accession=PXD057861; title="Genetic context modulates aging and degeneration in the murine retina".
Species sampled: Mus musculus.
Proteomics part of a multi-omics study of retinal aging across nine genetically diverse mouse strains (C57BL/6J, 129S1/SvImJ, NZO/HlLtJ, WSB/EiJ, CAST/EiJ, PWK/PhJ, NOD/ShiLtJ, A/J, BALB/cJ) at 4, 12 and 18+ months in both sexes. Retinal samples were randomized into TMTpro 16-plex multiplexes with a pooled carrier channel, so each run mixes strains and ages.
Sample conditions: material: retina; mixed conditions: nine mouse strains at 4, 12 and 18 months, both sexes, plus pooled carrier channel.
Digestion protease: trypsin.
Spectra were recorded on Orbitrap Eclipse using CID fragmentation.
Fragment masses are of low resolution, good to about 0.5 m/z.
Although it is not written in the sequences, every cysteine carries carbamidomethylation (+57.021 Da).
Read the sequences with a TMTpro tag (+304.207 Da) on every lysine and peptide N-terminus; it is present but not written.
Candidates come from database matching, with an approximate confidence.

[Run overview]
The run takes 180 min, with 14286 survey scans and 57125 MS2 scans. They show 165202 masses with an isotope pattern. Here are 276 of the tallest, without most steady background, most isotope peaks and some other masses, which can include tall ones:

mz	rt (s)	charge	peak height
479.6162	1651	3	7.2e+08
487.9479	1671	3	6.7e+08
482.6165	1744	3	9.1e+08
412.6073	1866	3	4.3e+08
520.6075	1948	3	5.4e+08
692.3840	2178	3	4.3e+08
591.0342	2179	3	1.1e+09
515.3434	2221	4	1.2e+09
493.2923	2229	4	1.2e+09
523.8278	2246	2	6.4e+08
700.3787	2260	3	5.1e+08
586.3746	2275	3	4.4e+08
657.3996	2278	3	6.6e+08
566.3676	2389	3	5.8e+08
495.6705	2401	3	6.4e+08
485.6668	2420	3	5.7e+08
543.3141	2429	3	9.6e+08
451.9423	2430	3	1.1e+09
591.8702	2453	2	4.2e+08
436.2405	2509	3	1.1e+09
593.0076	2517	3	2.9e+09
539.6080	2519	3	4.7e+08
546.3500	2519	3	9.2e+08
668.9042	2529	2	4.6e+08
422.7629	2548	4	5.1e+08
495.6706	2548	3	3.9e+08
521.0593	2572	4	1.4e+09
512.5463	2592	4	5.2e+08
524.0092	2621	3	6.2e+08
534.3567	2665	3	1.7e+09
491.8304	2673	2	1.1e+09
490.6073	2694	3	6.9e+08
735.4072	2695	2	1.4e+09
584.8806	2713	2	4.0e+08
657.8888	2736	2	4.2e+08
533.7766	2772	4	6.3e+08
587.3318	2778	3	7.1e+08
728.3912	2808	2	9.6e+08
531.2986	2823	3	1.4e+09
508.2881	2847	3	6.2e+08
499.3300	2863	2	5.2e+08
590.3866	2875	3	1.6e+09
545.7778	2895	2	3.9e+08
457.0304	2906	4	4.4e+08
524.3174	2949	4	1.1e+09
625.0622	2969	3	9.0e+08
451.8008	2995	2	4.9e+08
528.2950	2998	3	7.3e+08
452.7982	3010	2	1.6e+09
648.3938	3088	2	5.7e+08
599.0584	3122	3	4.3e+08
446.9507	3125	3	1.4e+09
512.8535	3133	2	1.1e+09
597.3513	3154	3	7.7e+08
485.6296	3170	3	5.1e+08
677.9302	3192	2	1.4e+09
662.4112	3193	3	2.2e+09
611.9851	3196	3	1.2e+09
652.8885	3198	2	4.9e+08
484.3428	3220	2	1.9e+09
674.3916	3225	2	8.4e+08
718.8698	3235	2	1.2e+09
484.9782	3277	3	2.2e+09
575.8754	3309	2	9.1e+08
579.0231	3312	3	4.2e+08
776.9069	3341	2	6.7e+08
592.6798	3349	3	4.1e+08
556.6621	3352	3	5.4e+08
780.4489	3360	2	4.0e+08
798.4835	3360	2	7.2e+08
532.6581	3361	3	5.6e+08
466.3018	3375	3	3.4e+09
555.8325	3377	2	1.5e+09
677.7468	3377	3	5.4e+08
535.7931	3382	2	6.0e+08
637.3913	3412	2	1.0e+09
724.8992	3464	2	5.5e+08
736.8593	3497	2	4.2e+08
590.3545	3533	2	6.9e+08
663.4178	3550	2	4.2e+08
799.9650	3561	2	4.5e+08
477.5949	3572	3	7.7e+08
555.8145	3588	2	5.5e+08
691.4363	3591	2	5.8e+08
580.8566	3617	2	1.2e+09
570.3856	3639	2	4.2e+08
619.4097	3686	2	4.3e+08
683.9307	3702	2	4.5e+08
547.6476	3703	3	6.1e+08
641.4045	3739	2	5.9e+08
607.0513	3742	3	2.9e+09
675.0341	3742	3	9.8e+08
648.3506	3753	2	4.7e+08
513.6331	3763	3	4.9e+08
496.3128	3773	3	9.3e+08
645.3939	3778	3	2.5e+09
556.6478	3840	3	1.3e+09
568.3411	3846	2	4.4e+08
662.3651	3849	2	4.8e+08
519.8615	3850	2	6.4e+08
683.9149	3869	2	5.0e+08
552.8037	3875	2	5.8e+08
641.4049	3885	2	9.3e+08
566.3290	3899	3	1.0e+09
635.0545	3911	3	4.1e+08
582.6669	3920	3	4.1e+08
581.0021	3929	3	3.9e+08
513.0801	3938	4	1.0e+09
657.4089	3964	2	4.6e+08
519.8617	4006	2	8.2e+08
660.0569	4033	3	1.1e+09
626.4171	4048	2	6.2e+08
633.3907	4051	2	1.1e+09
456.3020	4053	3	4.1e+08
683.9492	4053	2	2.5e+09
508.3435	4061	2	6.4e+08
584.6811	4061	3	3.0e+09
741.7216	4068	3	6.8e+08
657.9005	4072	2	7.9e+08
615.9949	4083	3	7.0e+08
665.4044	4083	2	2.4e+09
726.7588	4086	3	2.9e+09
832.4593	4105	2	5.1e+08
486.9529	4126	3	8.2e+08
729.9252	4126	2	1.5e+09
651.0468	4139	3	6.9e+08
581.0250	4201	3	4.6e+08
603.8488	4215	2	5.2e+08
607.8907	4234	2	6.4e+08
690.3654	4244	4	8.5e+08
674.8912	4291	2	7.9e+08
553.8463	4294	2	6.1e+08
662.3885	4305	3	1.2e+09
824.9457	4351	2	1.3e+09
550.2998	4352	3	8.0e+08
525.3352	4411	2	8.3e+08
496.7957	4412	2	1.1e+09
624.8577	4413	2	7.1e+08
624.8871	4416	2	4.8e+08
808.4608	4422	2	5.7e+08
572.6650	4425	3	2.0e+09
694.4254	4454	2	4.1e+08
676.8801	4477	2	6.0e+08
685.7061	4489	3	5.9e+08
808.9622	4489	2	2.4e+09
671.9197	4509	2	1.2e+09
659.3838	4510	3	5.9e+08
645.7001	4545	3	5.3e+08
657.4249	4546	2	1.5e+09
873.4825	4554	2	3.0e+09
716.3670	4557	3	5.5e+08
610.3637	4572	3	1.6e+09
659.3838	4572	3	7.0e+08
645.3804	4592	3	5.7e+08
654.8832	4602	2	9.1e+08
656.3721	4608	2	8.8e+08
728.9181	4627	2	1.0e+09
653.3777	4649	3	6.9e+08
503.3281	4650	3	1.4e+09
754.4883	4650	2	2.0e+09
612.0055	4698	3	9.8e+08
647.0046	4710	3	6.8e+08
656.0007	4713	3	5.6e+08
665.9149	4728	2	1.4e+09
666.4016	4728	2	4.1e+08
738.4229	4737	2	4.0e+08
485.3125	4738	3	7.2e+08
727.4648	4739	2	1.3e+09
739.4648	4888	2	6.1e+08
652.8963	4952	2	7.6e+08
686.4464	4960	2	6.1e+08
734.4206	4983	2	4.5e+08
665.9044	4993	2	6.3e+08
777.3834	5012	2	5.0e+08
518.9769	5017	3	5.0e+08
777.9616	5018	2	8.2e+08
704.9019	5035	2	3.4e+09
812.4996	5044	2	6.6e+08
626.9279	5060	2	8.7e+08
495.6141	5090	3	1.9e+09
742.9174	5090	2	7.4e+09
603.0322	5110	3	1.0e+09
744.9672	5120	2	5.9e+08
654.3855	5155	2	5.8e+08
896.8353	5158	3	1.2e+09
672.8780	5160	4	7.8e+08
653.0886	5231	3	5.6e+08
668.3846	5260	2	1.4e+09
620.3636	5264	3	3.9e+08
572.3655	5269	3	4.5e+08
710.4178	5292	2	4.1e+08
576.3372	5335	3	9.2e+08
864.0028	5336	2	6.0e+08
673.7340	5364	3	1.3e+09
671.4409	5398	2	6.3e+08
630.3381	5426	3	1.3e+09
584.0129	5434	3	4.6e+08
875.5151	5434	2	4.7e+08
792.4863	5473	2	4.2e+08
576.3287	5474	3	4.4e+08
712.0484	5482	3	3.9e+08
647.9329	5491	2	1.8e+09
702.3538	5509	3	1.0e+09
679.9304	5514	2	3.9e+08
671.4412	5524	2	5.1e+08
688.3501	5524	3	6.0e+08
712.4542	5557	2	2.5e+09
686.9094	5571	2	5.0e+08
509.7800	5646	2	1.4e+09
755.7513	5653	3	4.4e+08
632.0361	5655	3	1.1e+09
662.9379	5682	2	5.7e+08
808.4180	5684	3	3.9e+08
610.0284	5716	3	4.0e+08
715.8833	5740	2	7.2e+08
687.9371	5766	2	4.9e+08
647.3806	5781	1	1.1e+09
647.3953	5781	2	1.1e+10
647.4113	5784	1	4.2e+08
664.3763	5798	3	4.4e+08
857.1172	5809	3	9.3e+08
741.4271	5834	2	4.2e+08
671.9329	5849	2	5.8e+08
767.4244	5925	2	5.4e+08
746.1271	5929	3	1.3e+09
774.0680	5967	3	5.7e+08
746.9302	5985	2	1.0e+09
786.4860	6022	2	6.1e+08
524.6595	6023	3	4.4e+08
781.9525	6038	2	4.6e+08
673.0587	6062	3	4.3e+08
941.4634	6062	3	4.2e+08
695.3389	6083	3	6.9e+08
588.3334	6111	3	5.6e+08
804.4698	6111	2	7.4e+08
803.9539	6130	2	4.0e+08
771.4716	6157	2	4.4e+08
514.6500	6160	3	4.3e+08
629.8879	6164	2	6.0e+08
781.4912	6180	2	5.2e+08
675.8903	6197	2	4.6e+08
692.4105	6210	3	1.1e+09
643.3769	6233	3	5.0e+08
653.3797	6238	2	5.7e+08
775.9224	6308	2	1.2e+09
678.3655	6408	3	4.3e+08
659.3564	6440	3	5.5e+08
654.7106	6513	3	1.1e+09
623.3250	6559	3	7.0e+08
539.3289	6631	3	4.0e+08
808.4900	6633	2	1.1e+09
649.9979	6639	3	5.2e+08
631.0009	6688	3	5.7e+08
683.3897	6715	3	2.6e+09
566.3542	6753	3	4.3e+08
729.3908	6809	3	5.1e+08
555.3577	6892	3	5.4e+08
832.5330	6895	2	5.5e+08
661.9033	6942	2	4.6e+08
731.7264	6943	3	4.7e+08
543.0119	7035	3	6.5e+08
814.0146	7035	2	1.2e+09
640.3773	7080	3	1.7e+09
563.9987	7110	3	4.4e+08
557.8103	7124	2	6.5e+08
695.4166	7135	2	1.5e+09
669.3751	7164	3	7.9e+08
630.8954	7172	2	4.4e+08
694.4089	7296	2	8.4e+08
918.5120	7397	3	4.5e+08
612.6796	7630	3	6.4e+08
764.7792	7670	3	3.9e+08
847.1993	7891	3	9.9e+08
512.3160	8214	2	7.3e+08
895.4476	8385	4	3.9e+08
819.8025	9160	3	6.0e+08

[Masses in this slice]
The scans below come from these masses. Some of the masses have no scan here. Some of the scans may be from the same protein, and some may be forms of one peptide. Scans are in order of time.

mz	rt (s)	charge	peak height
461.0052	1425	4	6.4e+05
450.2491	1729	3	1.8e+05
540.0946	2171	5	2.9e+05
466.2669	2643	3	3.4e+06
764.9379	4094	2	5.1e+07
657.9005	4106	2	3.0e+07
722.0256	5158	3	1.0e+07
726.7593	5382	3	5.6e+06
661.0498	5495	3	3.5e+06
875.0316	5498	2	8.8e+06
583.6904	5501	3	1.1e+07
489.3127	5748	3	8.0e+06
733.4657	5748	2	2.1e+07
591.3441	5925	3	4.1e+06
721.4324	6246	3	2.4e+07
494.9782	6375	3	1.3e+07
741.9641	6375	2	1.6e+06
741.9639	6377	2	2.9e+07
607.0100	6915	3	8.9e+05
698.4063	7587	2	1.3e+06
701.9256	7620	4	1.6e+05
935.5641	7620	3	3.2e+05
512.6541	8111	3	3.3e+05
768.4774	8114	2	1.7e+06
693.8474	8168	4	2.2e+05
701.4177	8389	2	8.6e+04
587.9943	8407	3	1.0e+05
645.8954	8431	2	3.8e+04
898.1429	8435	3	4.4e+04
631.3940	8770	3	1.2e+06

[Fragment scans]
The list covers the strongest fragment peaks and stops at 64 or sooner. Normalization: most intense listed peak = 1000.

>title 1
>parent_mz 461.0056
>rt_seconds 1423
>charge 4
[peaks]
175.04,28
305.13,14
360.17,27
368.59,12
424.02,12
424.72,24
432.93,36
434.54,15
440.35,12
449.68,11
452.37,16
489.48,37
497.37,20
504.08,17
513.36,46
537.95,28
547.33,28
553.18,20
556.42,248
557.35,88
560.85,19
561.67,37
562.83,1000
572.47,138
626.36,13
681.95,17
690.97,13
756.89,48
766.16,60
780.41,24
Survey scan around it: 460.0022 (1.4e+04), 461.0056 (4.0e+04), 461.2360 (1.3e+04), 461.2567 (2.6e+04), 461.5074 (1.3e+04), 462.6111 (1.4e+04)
Interpretation: EREEEEQKR (50%); else EQEREEKER (45%)
More than one peptide fits the precursor and some of the fragments.
Source protein: U2 small nuclear ribonucleoprotein auxiliary factor 35 kDa subunit-related protein 2 (Zrsr2, Q62377), if the peptide is right
Interpreted peaks, taking the likeliest candidate: 175.04 y1, 432.93 y4++, 497.37 y5++, 561.67 y6++, 360.17 b3++, 424.72 b4++, 489.48 b5++, 556.42 b8+++, 572.47 b2-H2O

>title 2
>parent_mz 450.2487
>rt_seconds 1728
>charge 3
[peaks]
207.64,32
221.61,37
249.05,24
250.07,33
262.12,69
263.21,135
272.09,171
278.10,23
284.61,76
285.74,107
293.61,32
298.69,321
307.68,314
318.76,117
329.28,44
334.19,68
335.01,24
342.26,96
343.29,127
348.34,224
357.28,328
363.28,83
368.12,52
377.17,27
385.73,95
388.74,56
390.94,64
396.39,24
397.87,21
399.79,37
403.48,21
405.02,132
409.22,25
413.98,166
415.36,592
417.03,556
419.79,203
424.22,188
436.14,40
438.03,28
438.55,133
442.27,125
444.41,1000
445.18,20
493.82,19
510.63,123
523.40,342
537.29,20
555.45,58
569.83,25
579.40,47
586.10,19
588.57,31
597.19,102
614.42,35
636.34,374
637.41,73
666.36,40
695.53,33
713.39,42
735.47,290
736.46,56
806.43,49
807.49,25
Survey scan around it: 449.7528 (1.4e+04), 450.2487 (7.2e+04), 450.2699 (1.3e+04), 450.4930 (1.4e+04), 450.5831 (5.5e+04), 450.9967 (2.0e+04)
Interpretation: HTAVICTSR (99%)
Source protein: Trafficking protein particle complex 8 (Trappc8, A0A286YCX6)
Interpreted peaks: 363.28 y3, 523.40 y4, 636.34 y5, 318.76 y5++, 735.47 y6, 806.43 y7, 442.27 b1, 272.09 b2++, 614.42 b3, 307.68 b3++, 713.39 b4, 357.28 b4++, 413.98 b5++, 348.34 b4-H2O++, 405.02 b5-H2O++, 444.41 p-H2O+++, 637.41 y5 isotope, 736.46 y6 isotope, 807.49 y7 isotope

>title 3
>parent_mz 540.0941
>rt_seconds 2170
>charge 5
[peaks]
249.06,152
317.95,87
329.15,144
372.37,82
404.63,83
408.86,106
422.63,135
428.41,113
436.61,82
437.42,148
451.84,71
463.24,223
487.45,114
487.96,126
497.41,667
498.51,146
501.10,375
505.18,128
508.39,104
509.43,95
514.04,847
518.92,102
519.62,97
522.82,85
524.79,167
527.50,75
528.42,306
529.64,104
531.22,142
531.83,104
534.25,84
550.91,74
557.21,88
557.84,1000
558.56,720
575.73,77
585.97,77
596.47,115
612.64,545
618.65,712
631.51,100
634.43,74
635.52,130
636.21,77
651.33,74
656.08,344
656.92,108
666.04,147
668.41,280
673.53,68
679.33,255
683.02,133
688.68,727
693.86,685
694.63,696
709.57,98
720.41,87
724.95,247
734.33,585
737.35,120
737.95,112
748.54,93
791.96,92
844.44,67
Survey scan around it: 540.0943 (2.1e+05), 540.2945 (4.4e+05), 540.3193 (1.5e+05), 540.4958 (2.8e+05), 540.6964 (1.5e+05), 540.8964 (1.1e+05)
Interpretation: RPAGSVQNPVYHNQPLHPAPGR (95%)
Source protein: Epidermal growth factor receptor (Egfr, Q01279)
Interpreted peaks: 329.15 y3, 497.41 y5, 634.43 y6, 317.95 y6++, 844.44 y8, 612.64 y11++, 693.86 y12++, 791.96 y14++, 528.42 y14+++, 558.56 b2, 501.10 b7++, 557.84 b8++, 656.08 b10++, 618.65 b14+++, 688.68 b16+++, 734.33 b17+++, 668.41 b4-H2O, 498.51 y5 isotope

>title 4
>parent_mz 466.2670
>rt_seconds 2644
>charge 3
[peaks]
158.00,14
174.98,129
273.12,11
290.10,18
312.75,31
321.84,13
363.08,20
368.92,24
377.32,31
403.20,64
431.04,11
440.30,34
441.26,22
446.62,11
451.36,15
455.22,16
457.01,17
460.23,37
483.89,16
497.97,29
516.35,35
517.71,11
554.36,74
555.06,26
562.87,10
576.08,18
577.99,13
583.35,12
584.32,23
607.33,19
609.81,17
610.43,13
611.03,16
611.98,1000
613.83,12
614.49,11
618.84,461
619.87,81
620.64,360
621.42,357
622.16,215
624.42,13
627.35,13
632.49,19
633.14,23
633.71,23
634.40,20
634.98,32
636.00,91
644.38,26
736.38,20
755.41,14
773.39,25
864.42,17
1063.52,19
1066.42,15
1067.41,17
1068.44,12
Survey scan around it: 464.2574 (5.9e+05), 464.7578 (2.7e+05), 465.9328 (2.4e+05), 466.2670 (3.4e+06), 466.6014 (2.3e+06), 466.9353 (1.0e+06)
Interpretation: YREQLLDR (99%)
Source protein: Charged multivesicular body protein 6 (Chmp6, P0C0A3)
Interpreted peaks: 174.98 y1, 403.20 y3, 516.35 y4, 644.38 y5, 773.39 y6, 312.75 b2++, 377.32 b3++, 497.97 b5++, 554.36 b6++, 611.98 b7++, 736.38 b3-NH3, 440.30 a1, 460.23 p-H2O+++

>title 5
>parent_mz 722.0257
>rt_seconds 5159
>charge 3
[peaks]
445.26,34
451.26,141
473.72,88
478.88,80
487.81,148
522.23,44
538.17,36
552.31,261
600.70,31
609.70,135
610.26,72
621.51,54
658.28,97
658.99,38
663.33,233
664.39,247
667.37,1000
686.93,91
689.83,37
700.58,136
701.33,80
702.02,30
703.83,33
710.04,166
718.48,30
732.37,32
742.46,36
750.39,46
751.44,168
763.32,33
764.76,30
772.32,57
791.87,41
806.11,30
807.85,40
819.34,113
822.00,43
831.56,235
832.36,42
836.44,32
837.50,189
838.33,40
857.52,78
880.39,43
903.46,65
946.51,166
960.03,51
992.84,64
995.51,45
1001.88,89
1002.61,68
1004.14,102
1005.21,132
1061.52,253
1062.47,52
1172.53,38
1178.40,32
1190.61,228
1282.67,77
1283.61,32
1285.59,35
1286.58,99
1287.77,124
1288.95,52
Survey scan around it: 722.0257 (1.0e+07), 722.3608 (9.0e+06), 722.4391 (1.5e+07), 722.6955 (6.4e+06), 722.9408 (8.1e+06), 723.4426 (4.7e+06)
Interpretation: GWDSSHEDDLPVYLAR (99%)
Source protein: Dihydropyrimidinase-like 3 (Dpysl3, E9PWE8)
Interpreted peaks: 621.51 y5, 718.48 y6, 831.56 y7, 946.51 y8, 473.72 y8++, 1061.52 y9, 1190.61 y10, 664.39 y11++, 751.44 y13++, 663.33 b3, 750.39 b4, 837.50 b5, 487.81 b6++, 552.31 b7++, 609.70 b8++, 667.37 b9++, 772.32 b11++, 822.00 b12++, 903.46 b13++, 960.03 b14++, 995.51 b15++, 701.33 y6-NH3, 732.37 b4-H2O, 819.34 b5-H2O, 658.28 b9-H2O++, 832.36 y7 isotope, 838.33 b5 isotope, 1062.47 y9 isotope

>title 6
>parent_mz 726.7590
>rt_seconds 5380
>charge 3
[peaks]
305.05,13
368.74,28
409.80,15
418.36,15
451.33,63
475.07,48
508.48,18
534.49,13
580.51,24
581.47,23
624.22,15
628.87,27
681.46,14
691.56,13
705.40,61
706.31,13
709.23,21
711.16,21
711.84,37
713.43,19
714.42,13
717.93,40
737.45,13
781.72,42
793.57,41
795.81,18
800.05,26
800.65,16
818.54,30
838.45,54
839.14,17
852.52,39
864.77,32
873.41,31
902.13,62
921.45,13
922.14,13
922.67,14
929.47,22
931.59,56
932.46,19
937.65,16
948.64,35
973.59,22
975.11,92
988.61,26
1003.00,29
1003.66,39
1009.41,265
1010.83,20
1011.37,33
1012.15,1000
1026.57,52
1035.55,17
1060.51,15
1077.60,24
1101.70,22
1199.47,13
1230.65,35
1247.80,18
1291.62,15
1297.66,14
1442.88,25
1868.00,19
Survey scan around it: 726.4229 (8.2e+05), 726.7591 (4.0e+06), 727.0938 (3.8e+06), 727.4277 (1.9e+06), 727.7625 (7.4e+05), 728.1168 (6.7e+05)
Interpretation: AVTEILGIEPDREK (99%)
Source protein: Translin (Tsn, Q62348)
Interpreted peaks: 451.33 y1, 580.51 y2, 368.74 y3++, 948.64 y5, 1077.60 y6, 1247.80 y8, 852.52 y12++, 902.13 y13++, 705.40 b4, 818.54 b5, 931.59 b6, 988.61 b7, 1101.70 b8, 1442.88 b11, 800.05 b12++, 864.77 b13++, 706.31 b4 isotope, 932.46 b6 isotope

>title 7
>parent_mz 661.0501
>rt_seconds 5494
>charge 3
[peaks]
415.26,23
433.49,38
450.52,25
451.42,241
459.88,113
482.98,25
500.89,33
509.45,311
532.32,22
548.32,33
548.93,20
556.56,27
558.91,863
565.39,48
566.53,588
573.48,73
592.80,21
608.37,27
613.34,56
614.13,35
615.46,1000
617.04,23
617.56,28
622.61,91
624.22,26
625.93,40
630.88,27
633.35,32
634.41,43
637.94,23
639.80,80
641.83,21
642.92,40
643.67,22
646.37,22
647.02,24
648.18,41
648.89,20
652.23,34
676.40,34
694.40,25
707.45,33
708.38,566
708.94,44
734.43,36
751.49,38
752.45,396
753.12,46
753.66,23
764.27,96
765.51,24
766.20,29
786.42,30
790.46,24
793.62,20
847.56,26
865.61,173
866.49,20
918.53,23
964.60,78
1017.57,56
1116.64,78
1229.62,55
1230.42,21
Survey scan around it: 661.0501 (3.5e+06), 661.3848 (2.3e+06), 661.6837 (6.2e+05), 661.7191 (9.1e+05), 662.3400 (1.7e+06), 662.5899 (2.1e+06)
Interpretation: SNAVNQVVLWDK (99%)
Source protein: Adipocyte-related X-chromosome expressed sequence 1 (Arxes1, C0HK79)
Interpreted peaks: 451.42 y1, 566.53 y2, 752.45 y3, 865.61 y4, 964.60 y5, 532.32 y6++, 676.40 b4, 790.46 b5, 918.53 b6, 459.88 b6++, 1017.57 b7, 509.45 b7++, 1116.64 b8, 558.91 b8++, 615.46 b9++, 708.38 b10++, 548.32 y2-H2O, 734.43 y3-H2O, 847.56 y4-H2O, 866.49 y4 isotope

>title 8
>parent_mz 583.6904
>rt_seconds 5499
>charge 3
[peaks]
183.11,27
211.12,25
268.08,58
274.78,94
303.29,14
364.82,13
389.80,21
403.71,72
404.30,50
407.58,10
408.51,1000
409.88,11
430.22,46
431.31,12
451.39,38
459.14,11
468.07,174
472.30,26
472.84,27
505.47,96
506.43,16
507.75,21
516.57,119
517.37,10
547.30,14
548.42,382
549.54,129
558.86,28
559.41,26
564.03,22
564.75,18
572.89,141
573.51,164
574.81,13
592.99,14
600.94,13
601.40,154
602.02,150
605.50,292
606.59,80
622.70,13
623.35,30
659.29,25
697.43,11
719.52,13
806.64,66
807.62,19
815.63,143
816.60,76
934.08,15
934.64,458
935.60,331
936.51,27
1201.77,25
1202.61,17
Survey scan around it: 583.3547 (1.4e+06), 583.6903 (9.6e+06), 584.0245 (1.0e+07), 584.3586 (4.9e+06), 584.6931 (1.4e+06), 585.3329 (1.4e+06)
Interpretation: SLPGFQPIGPK (99%)
Source protein: Purkinje cell protein 2 (Pcp2, P12660)
Interpreted peaks: 451.39 y1, 548.42 y2, 274.78 y2++, 605.50 y3, 815.63 y5, 408.51 y5++, 472.30 y6++, 505.47 b2, 806.64 b5, 403.71 b5++, 934.64 b6, 468.07 b6++, 516.57 b7++, 572.89 b8++, 1201.77 b9, 601.40 b9++, 564.03 b8-H2O++, 506.43 b2 isotope, 549.54 y2 isotope, 606.59 y3 isotope, 807.62 b5 isotope, 816.60 y5 isotope, 935.60 b6 isotope, 1202.61 b9 isotope

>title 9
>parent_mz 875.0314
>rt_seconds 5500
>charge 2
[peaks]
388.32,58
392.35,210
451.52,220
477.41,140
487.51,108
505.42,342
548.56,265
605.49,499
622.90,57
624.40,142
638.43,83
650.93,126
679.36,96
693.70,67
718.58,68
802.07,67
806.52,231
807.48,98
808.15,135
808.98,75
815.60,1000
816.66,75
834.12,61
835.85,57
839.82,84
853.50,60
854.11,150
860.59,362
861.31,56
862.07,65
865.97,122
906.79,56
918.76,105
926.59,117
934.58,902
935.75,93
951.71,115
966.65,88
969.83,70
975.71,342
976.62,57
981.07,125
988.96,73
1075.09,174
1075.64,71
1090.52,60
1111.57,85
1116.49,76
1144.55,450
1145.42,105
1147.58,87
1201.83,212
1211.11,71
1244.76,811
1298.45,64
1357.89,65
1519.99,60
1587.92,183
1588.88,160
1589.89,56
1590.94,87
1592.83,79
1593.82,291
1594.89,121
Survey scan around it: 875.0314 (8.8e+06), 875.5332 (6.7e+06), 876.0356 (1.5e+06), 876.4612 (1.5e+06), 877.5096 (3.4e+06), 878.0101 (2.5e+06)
The same neutral mass as scan 8, in a different charge state and at about the same time. Recurring here: that scan's b2, b5, b6, b9, y1, y2, y3 and y5.
Interpretation: SLPGFQPIGPK (99%)
Source protein: Purkinje cell protein 2 (Pcp2, P12660)
Interpreted peaks: 451.52 y1, 548.56 y2, 605.49 y3, 718.58 y4, 815.60 y5, 1244.76 y9, 622.90 y9++, 1357.89 y10, 392.35 b1, 505.42 b2, 806.52 b5, 934.58 b6, 1201.83 b9, 926.59 y6-NH3, 487.51 b2-H2O, 477.41 a2, 865.97 p-H2O++, 807.48 b5 isotope, 816.66 y5 isotope, 935.75 b6 isotope

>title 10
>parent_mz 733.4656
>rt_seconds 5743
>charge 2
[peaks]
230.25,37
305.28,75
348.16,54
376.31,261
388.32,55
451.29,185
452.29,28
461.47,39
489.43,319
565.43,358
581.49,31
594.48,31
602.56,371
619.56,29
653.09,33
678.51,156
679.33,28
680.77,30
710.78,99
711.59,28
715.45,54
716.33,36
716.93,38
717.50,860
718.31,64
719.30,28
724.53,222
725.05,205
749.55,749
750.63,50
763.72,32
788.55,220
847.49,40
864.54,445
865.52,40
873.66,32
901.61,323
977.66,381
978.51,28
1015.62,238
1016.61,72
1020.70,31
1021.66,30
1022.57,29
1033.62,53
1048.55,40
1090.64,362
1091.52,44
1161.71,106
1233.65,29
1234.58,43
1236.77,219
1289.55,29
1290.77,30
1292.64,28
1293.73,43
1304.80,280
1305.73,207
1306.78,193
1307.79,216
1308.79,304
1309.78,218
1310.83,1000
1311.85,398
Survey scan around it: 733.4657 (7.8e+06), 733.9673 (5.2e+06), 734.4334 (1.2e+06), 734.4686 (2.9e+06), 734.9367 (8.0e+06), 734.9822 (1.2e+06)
Interpretation: ALLDALNK (99%)
Source protein: Regulator of G-protein signaling 9-binding protein (Rgs9bp, Q148R9)
Interpreted peaks: 451.29 y1, 565.43 y2, 678.51 y3, 749.55 y4, 864.54 y5, 977.66 y6, 1090.64 y7, 376.31 b1, 489.43 b2, 602.56 b3, 717.50 b4, 788.55 b5, 901.61 b6, 1015.62 b7, 847.49 y5-NH3, 461.47 a2, 873.66 a6, 724.53 p-H2O++, 452.29 y1 isotope, 679.33 y3 isotope, 718.31 b4 isotope, 750.63 y4 isotope, 865.52 y5 isotope, 978.51 y6 isotope, 1016.61 b7 isotope, 1091.52 y7 isotope

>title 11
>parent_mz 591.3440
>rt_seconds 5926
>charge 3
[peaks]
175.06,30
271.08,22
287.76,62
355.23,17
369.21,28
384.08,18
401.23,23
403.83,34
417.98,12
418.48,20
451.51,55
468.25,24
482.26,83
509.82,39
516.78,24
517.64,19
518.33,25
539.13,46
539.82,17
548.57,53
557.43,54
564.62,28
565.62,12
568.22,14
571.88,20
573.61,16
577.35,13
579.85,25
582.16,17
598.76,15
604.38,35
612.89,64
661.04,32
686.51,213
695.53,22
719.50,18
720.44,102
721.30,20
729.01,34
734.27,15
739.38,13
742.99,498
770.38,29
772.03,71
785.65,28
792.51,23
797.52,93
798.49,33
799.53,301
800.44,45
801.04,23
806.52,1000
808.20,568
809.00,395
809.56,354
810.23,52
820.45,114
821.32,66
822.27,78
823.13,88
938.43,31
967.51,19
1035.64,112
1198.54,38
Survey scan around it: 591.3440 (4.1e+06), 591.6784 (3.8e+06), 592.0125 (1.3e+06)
Interpretation: IRYPENFFLLR (99%)
Source protein: Serine/threonine-protein phosphatase PP1-alpha catalytic subunit (Ppp1ca, P62137)
Interpreted peaks: 175.06 y1, 401.23 y3, 548.57 y4, 695.53 y5, 809.56 y6, 938.43 y7, 1035.64 y8, 518.33 y8++, 1198.54 y9, 418.48 b1, 287.76 b2++, 482.26 b5++, 612.89 b7++, 686.51 b8++, 742.99 b9++, 799.53 b10++, 792.51 y6-NH3, 557.43 b2-NH3, 720.44 b3-NH3, 806.52 a4, 721.30 b3-NH3 isotope

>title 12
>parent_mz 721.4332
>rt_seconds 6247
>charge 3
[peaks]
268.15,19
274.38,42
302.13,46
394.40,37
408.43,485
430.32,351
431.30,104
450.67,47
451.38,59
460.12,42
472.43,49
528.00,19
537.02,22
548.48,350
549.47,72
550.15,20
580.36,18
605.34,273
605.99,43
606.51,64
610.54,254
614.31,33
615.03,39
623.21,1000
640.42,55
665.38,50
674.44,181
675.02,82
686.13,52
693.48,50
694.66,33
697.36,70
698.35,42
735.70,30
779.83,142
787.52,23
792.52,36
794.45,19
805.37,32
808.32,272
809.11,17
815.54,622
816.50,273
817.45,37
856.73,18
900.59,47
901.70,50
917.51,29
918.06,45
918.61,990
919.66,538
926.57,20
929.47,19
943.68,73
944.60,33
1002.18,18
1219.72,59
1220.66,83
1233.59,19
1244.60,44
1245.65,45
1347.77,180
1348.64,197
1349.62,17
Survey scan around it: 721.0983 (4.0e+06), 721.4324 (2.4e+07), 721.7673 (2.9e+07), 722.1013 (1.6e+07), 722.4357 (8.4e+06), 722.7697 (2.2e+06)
Against scan 8, the neutral mass is about 413.23 Da heavier. Shared peaks include that scan's y1, y2, y3, y5, y5++ and y6++. Shifted by that mass, divided by the ion's charge: that scan's b2 to 918.61 (b6 here), b5 to 1219.72 (b9 here), b5++ to 610.54 (b9++ here), b6 to 1347.77 (b10 here), b6++ to 674.44 (b10++ here).
Interpretation: VTVNSLPGFQPIGPK (99%)
Source protein: Purkinje cell protein 2 (Pcp2, P12660)
Interpreted peaks: 451.38 y1, 548.48 y2, 605.34 y3, 815.54 y5, 408.43 y5++, 943.68 y6, 472.43 y6++, 623.21 y9++, 805.37 b5, 918.61 b6, 1219.72 b9, 610.54 b9++, 1347.77 b10, 674.44 b10++, 808.32 b13++, 926.57 y6-NH3, 787.52 b5-H2O, 900.59 b6-H2O, 665.38 b10-H2O++, 779.83 b12++ or y12++, 549.47 y2 isotope, 816.50 y5 isotope, 919.66 b6 isotope, 944.60 y6 isotope

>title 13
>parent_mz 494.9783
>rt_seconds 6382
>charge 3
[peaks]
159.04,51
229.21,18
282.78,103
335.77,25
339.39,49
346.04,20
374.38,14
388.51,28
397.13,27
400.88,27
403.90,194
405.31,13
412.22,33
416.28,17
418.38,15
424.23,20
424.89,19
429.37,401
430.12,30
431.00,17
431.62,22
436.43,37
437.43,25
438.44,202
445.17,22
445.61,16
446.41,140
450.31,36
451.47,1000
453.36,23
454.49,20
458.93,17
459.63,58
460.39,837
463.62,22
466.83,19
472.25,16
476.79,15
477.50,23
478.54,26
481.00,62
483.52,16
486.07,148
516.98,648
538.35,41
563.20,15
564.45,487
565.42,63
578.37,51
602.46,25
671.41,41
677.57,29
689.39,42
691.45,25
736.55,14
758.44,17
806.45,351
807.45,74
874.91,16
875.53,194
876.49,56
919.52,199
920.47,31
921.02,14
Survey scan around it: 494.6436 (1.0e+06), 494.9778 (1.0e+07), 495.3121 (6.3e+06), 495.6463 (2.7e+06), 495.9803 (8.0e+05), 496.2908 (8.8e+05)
Interpretation: ICLDILK (90%)
Source protein: Ubiquitin-conjugating enzyme E2 N (Ube2n, P61089) (or a close relative)
Interpreted peaks: 564.45 y2, 282.78 y2++, 677.57 y3, 339.39 y3++, 453.36 y5++, 578.37 b2, 691.45 b3, 806.45 b4, 403.90 b4++, 919.52 b5, 460.39 b5++, 516.98 b6++, 451.47 y1 or b5-H2O++, 565.42 y2 isotope, 807.45 b4 isotope, 920.47 b5 isotope

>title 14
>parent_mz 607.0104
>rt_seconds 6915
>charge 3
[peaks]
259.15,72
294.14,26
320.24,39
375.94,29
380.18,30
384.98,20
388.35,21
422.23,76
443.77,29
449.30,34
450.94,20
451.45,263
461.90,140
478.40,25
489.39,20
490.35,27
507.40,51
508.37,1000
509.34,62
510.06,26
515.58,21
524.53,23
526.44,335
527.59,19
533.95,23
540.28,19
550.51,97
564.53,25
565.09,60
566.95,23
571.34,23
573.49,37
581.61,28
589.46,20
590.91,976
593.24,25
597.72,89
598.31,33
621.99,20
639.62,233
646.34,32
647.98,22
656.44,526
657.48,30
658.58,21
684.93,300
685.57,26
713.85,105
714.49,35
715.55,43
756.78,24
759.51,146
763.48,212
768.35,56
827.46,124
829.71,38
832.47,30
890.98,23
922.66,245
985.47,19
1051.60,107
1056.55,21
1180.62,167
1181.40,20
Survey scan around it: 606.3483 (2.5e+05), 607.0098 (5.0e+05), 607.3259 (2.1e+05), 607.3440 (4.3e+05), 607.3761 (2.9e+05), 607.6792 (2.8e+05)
Interpretation: IIDLYEEMGK (99%)
Source protein: UMP-CMP kinase (Cmpk1, Q9DBP5)
Interpreted peaks: 451.45 y1, 508.37 y2, 639.62 y3, 768.35 y4, 449.30 y5++, 646.34 b3, 759.51 b4, 922.66 b5, 461.90 b5++, 1051.60 b6, 526.44 b6++, 1180.62 b7, 590.91 b7++, 656.44 b8++, 684.93 b9++, 490.35 y2-H2O, 509.34 y2 isotope

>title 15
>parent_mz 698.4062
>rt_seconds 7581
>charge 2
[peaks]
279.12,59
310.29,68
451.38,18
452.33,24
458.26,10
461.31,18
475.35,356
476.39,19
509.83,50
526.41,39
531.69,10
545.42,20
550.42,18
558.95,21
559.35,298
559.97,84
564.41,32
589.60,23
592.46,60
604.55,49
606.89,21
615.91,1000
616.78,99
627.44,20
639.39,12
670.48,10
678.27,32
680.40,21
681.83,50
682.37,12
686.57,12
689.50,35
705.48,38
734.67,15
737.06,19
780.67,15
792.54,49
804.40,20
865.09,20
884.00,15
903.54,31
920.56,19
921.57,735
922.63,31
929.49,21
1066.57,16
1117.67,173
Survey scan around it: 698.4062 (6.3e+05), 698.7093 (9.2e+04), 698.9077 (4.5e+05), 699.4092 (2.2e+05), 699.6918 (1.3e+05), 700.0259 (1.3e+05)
Interpretation: STVLSEPVLF (99%)
Source protein: Oxaloacetate tautomerase FAHD1, mitochondrial (Fahd1, Q8R0F8)
Interpreted peaks: 279.12 y2, 475.35 y4, 804.40 y7, 592.46 b3, 705.48 b4, 792.54 b5, 921.57 b6, 1117.67 b8, 564.41 a3, 689.50 p-H2O++, 476.39 y4 isotope, 922.63 b6 isotope

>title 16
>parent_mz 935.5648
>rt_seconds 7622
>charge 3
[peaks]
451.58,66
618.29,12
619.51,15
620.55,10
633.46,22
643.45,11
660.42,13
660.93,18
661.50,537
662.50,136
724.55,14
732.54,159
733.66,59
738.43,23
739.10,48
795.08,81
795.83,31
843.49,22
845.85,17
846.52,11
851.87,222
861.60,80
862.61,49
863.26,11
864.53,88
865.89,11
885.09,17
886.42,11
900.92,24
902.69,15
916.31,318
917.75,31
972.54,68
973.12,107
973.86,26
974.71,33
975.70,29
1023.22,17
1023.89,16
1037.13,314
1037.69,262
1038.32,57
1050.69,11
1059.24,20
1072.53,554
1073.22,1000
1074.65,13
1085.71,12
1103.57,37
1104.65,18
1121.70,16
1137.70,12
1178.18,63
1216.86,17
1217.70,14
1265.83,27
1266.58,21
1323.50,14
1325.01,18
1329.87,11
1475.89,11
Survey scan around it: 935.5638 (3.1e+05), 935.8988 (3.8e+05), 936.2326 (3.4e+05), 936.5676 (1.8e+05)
Interpretation: SREIFLSQPILLELEAPLK (99%)
Source protein: Serine/threonine-protein phosphatase PP1-alpha catalytic subunit (Ppp1ca, P62137) (or a close relative)
Interpreted peaks: 661.50 y3, 732.54 y4, 861.60 y5, 974.71 y6, 1103.57 y7, 1329.87 y9, 1265.83 b8, 633.46 b8++, 1475.89 b10, 738.43 b10++, 795.08 b11++, 851.87 b12++, 916.31 b13++, 972.54 b14++, 1037.13 b15++, 1072.53 b16++, 843.49 y5-H2O, 662.50 y3 isotope, 733.66 y4 isotope, 862.61 y5 isotope, 1104.65 y7 isotope

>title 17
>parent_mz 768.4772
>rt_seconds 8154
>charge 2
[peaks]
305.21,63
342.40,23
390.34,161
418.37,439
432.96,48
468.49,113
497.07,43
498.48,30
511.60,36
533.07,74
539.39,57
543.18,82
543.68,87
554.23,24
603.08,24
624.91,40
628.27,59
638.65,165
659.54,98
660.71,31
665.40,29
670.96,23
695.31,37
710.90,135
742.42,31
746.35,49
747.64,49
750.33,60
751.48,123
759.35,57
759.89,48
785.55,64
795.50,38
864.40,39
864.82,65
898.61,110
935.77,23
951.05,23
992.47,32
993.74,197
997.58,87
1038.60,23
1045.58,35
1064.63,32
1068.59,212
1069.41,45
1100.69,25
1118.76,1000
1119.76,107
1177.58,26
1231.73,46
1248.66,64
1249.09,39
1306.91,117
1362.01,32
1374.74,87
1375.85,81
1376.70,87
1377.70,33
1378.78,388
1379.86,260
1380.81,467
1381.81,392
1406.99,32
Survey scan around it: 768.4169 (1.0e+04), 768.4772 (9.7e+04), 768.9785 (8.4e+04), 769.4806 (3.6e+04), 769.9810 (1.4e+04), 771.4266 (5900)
Interpretation: YAVLLEALALR (99%)
Source protein: COP9 signalosome complex subunit 7a (Cops7a, Q9CZ04)
Interpreted peaks: 543.68 y5, 785.55 y7, 898.61 y8, 997.58 y9, 1068.59 y10, 468.49 b1, 539.39 b2, 638.65 b3, 751.48 b4, 864.82 b5, 993.74 b6, 1064.63 b7, 1248.66 b9, 1362.01 b10, 342.40 y3-NH3, 511.60 a2, 1069.41 y10 isotope

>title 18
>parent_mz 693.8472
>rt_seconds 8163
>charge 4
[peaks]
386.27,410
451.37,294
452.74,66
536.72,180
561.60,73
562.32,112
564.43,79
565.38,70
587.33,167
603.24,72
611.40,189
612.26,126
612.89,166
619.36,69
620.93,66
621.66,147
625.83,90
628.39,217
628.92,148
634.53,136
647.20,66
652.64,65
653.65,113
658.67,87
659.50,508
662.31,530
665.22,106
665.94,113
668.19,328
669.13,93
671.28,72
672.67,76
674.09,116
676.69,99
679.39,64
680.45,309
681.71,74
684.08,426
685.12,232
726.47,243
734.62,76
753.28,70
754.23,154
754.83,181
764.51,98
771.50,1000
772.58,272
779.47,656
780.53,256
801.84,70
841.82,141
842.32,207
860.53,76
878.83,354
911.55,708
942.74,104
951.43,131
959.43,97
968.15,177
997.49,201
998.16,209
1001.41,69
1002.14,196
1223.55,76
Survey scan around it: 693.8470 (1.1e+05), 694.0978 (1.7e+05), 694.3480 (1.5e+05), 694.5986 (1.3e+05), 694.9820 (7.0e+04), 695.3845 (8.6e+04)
Interpretation: FIDVPTLCEMLNYTPSPSNNR (90%)
Source protein: Mannose-6-phosphate isomerase (Mpi, Q924M7)
Interpreted peaks: 587.33 y5, 771.50 y7, 842.32 y14++, 997.49 y17++, 680.45 b3, 779.47 b4, 951.43 b13++, 1001.41 b14++, 860.53 b12-H2O++, 652.64 a3, 386.27 y7++ or y3-NH3, 772.58 y7 isotope, 780.53 b4 isotope

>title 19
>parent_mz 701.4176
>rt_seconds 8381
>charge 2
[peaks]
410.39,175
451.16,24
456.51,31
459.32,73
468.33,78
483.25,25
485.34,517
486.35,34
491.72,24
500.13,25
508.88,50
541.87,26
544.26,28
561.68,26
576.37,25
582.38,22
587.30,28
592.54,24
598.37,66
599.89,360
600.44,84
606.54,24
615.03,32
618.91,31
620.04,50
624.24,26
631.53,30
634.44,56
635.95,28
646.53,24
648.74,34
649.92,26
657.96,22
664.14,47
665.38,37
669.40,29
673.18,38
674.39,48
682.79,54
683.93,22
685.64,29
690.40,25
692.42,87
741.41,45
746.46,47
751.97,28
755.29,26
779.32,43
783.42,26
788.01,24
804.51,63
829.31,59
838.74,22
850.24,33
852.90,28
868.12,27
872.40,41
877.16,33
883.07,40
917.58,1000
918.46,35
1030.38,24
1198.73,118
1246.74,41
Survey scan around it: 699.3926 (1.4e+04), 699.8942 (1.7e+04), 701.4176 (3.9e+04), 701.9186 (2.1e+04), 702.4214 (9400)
Interpretation: SIADLLPALQG (60%)
Source protein: Glycerol-3-phosphate phosphatase (Pgp, Q8CHP8), if the peptide is right
Interpreted peaks: 485.34 y5, 598.37 y6, 576.37 b3, 804.51 b5, 917.58 b6, 1198.73 b9, 468.33 y5-NH3, 692.42 p-H2O++, 486.35 y5 isotope, 918.46 b6 isotope

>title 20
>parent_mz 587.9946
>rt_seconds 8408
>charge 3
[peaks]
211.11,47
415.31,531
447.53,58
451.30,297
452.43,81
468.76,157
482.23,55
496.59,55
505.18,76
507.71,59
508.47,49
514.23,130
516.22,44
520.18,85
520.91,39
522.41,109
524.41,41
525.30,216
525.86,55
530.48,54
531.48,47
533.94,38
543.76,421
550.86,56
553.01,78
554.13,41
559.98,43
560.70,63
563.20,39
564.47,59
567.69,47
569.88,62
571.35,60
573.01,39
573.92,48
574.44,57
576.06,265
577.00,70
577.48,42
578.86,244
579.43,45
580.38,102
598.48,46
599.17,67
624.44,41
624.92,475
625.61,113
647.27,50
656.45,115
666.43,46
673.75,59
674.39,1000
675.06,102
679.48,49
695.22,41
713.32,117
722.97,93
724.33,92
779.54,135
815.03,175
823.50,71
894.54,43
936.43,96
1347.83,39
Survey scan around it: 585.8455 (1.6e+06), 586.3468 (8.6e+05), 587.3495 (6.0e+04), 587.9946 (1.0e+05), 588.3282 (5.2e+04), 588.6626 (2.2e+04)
Interpretation: QGFGELLQAVPLAD (90%)
Source protein: DNA repair nuclease/redox regulator APEX1 (Apex1, P28352)
Interpreted peaks: 415.31 y4, 514.23 y5, 713.32 y7, 823.50 b5, 936.43 b6, 468.76 b6++, 525.30 b7++, 624.92 b9++, 1347.83 b10, 674.39 b10++, 722.97 b11++, 779.54 b12++, 815.03 b13++, 656.45 y13-H2O++, 580.38 b8-H2O++

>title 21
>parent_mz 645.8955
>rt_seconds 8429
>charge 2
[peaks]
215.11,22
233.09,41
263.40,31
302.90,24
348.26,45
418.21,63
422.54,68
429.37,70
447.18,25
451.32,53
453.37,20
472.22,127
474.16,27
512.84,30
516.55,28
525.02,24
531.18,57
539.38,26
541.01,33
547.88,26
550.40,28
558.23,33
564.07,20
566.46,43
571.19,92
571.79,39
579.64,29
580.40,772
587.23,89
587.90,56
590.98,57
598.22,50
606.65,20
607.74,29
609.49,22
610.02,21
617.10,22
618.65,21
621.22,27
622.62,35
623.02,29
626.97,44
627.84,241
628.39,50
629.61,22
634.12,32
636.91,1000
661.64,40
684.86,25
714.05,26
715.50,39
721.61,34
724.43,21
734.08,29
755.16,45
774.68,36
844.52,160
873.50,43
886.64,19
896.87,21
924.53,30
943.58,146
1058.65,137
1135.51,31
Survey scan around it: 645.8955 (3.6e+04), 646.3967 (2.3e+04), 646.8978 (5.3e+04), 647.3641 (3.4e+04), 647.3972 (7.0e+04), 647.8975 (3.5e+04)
Interpretation: LLLAEVDTL (99%)
Source protein: Glycerol-3-phosphate phosphatase (Pgp, Q8CHP8)
Interpreted peaks: 233.09 y2, 348.26 y3, 447.18 y4, 873.50 y8, 418.21 b1, 715.50 b4, 844.52 b5, 943.58 b6, 1058.65 b7, 215.11 y2-H2O, 558.23 y5-H2O, 636.91 p-H2O++

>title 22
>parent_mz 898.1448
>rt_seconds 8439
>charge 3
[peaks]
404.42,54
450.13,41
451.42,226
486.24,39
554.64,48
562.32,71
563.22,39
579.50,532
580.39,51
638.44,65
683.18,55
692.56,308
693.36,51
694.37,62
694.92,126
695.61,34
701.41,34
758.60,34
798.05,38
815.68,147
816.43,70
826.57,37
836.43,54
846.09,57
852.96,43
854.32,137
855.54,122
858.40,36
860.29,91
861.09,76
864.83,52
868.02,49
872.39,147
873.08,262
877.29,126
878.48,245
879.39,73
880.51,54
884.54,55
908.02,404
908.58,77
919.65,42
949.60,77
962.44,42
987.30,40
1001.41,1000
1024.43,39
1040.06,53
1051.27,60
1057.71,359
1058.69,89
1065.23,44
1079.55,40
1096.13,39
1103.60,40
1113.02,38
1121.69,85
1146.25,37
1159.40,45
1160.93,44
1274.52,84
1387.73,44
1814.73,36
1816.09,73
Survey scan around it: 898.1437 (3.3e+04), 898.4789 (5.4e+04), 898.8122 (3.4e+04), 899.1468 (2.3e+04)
Interpretation: VESSFSSDMLQDLAWLQK (99%)
Source protein: E3 ubiquitin-protein ligase SHPRH (Shprh, Q7TPQ3)
Interpreted peaks: 451.42 y1, 579.50 y2, 692.56 y3, 878.48 y4, 949.60 y5, 404.42 b1, 854.32 b5, 1274.52 b9, 1387.73 b10, 694.37 b10++, 758.60 b11++, 815.68 b12++, 872.39 b13++, 1814.73 b14, 908.02 b14++, 1001.41 b15++, 1057.71 b16++, 1121.69 b17++, 562.32 y2-NH3, 836.43 b5-H2O, 580.39 y2 isotope, 879.39 y4 isotope

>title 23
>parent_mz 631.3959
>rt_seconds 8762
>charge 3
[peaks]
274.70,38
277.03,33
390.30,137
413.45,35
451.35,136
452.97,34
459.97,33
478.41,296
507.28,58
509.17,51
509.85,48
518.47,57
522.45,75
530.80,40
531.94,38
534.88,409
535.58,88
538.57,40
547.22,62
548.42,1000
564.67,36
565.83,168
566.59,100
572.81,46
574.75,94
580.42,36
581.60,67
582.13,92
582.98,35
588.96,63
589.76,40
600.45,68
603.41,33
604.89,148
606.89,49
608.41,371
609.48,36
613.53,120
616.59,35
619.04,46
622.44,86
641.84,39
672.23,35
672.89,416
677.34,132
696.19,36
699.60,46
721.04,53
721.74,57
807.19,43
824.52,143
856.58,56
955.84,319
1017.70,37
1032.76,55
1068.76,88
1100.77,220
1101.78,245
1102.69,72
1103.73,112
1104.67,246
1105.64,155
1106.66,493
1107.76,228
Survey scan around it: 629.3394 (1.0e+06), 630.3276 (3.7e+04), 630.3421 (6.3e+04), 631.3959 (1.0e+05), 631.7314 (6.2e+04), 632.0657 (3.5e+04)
Interpretation: LLDPLVLFEPK (99%)
Source protein: BLOC-2 complex member HPS5 (Hps5, P59438)
Interpreted peaks: 451.35 y1, 548.42 y2, 274.70 y2++, 677.34 y3, 824.52 y4, 856.58 b5, 955.84 b6, 478.41 b6++, 1068.76 b7, 534.88 b7++, 608.41 b8++, 672.89 b9++, 390.30 a1

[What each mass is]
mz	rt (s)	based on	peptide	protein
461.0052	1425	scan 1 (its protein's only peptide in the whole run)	EREEEEQKR (uncertain)	Zrsr2, if the peptide is right (rests on one peptide)
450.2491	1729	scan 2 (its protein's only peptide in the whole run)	HTAVICTSR	Trappc8 (rests on one peptide)
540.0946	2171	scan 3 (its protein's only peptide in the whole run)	RPAGSVQNPVYHNQPLHPAPGR	Egfr (rests on one peptide)
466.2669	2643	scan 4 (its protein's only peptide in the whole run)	YREQLLDR	Chmp6 (rests on one peptide)
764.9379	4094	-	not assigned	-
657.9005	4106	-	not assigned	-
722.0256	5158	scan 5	GWDSSHEDDLPVYLAR	Dpysl3
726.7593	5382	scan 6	AVTEILGIEPDREK	Tsn
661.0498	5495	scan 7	SNAVNQVVLWDK	Arxes1
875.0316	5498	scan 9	SLPGFQPIGPK	Pcp2
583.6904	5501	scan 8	SLPGFQPIGPK	Pcp2
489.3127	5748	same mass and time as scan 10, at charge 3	ALLDALNK	Rgs9bp
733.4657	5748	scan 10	ALLDALNK	Rgs9bp
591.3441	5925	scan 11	IRYPENFFLLR	Ppp1ca
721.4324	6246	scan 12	VTVNSLPGFQPIGPK	Pcp2
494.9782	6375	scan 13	ICLDILK	Ube2n (or a close relative)
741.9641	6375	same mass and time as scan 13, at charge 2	ICLDILK	Ube2n (or a close relative)
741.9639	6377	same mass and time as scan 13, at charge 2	ICLDILK	Ube2n (or a close relative)
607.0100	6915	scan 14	IIDLYEEMGK	Cmpk1
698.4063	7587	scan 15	STVLSEPVLF	Fahd1
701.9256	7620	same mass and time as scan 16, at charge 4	SREIFLSQPILLELEAPLK	Ppp1ca (or a close relative)
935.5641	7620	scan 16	SREIFLSQPILLELEAPLK	Ppp1ca (or a close relative)
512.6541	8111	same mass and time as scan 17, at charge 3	YAVLLEALALR	Cops7a
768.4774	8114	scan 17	YAVLLEALALR	Cops7a
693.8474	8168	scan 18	FIDVPTLCEMLNYTPSPSNNR	Mpi
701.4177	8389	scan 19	SIADLLPALQG (uncertain)	Pgp, if the peptide is right
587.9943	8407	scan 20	QGFGELLQAVPLAD	Apex1
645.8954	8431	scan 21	LLLAEVDTL	Pgp
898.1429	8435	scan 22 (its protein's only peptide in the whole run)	VESSFSSDMLQDLAWLQK	Shprh (rests on one peptide)
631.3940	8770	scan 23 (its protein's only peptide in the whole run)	LLDPLVLFEPK	Hps5 (rests on one peptide)

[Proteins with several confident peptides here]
- Scans 8, 9 and 12: 2 peptides of Purkinje cell protein 2 (Pcp2, P12660). These scans cover residues 67-81 of its 120 residues.
- Scans 11 and 16: 2 peptides of Serine/threonine-protein phosphatase PP1-alpha catalytic subunit (Ppp1ca, P62137). These scans cover residues 42-60 and 112-122 of its 330 residues. 1 of the peptides could also come from a close relative.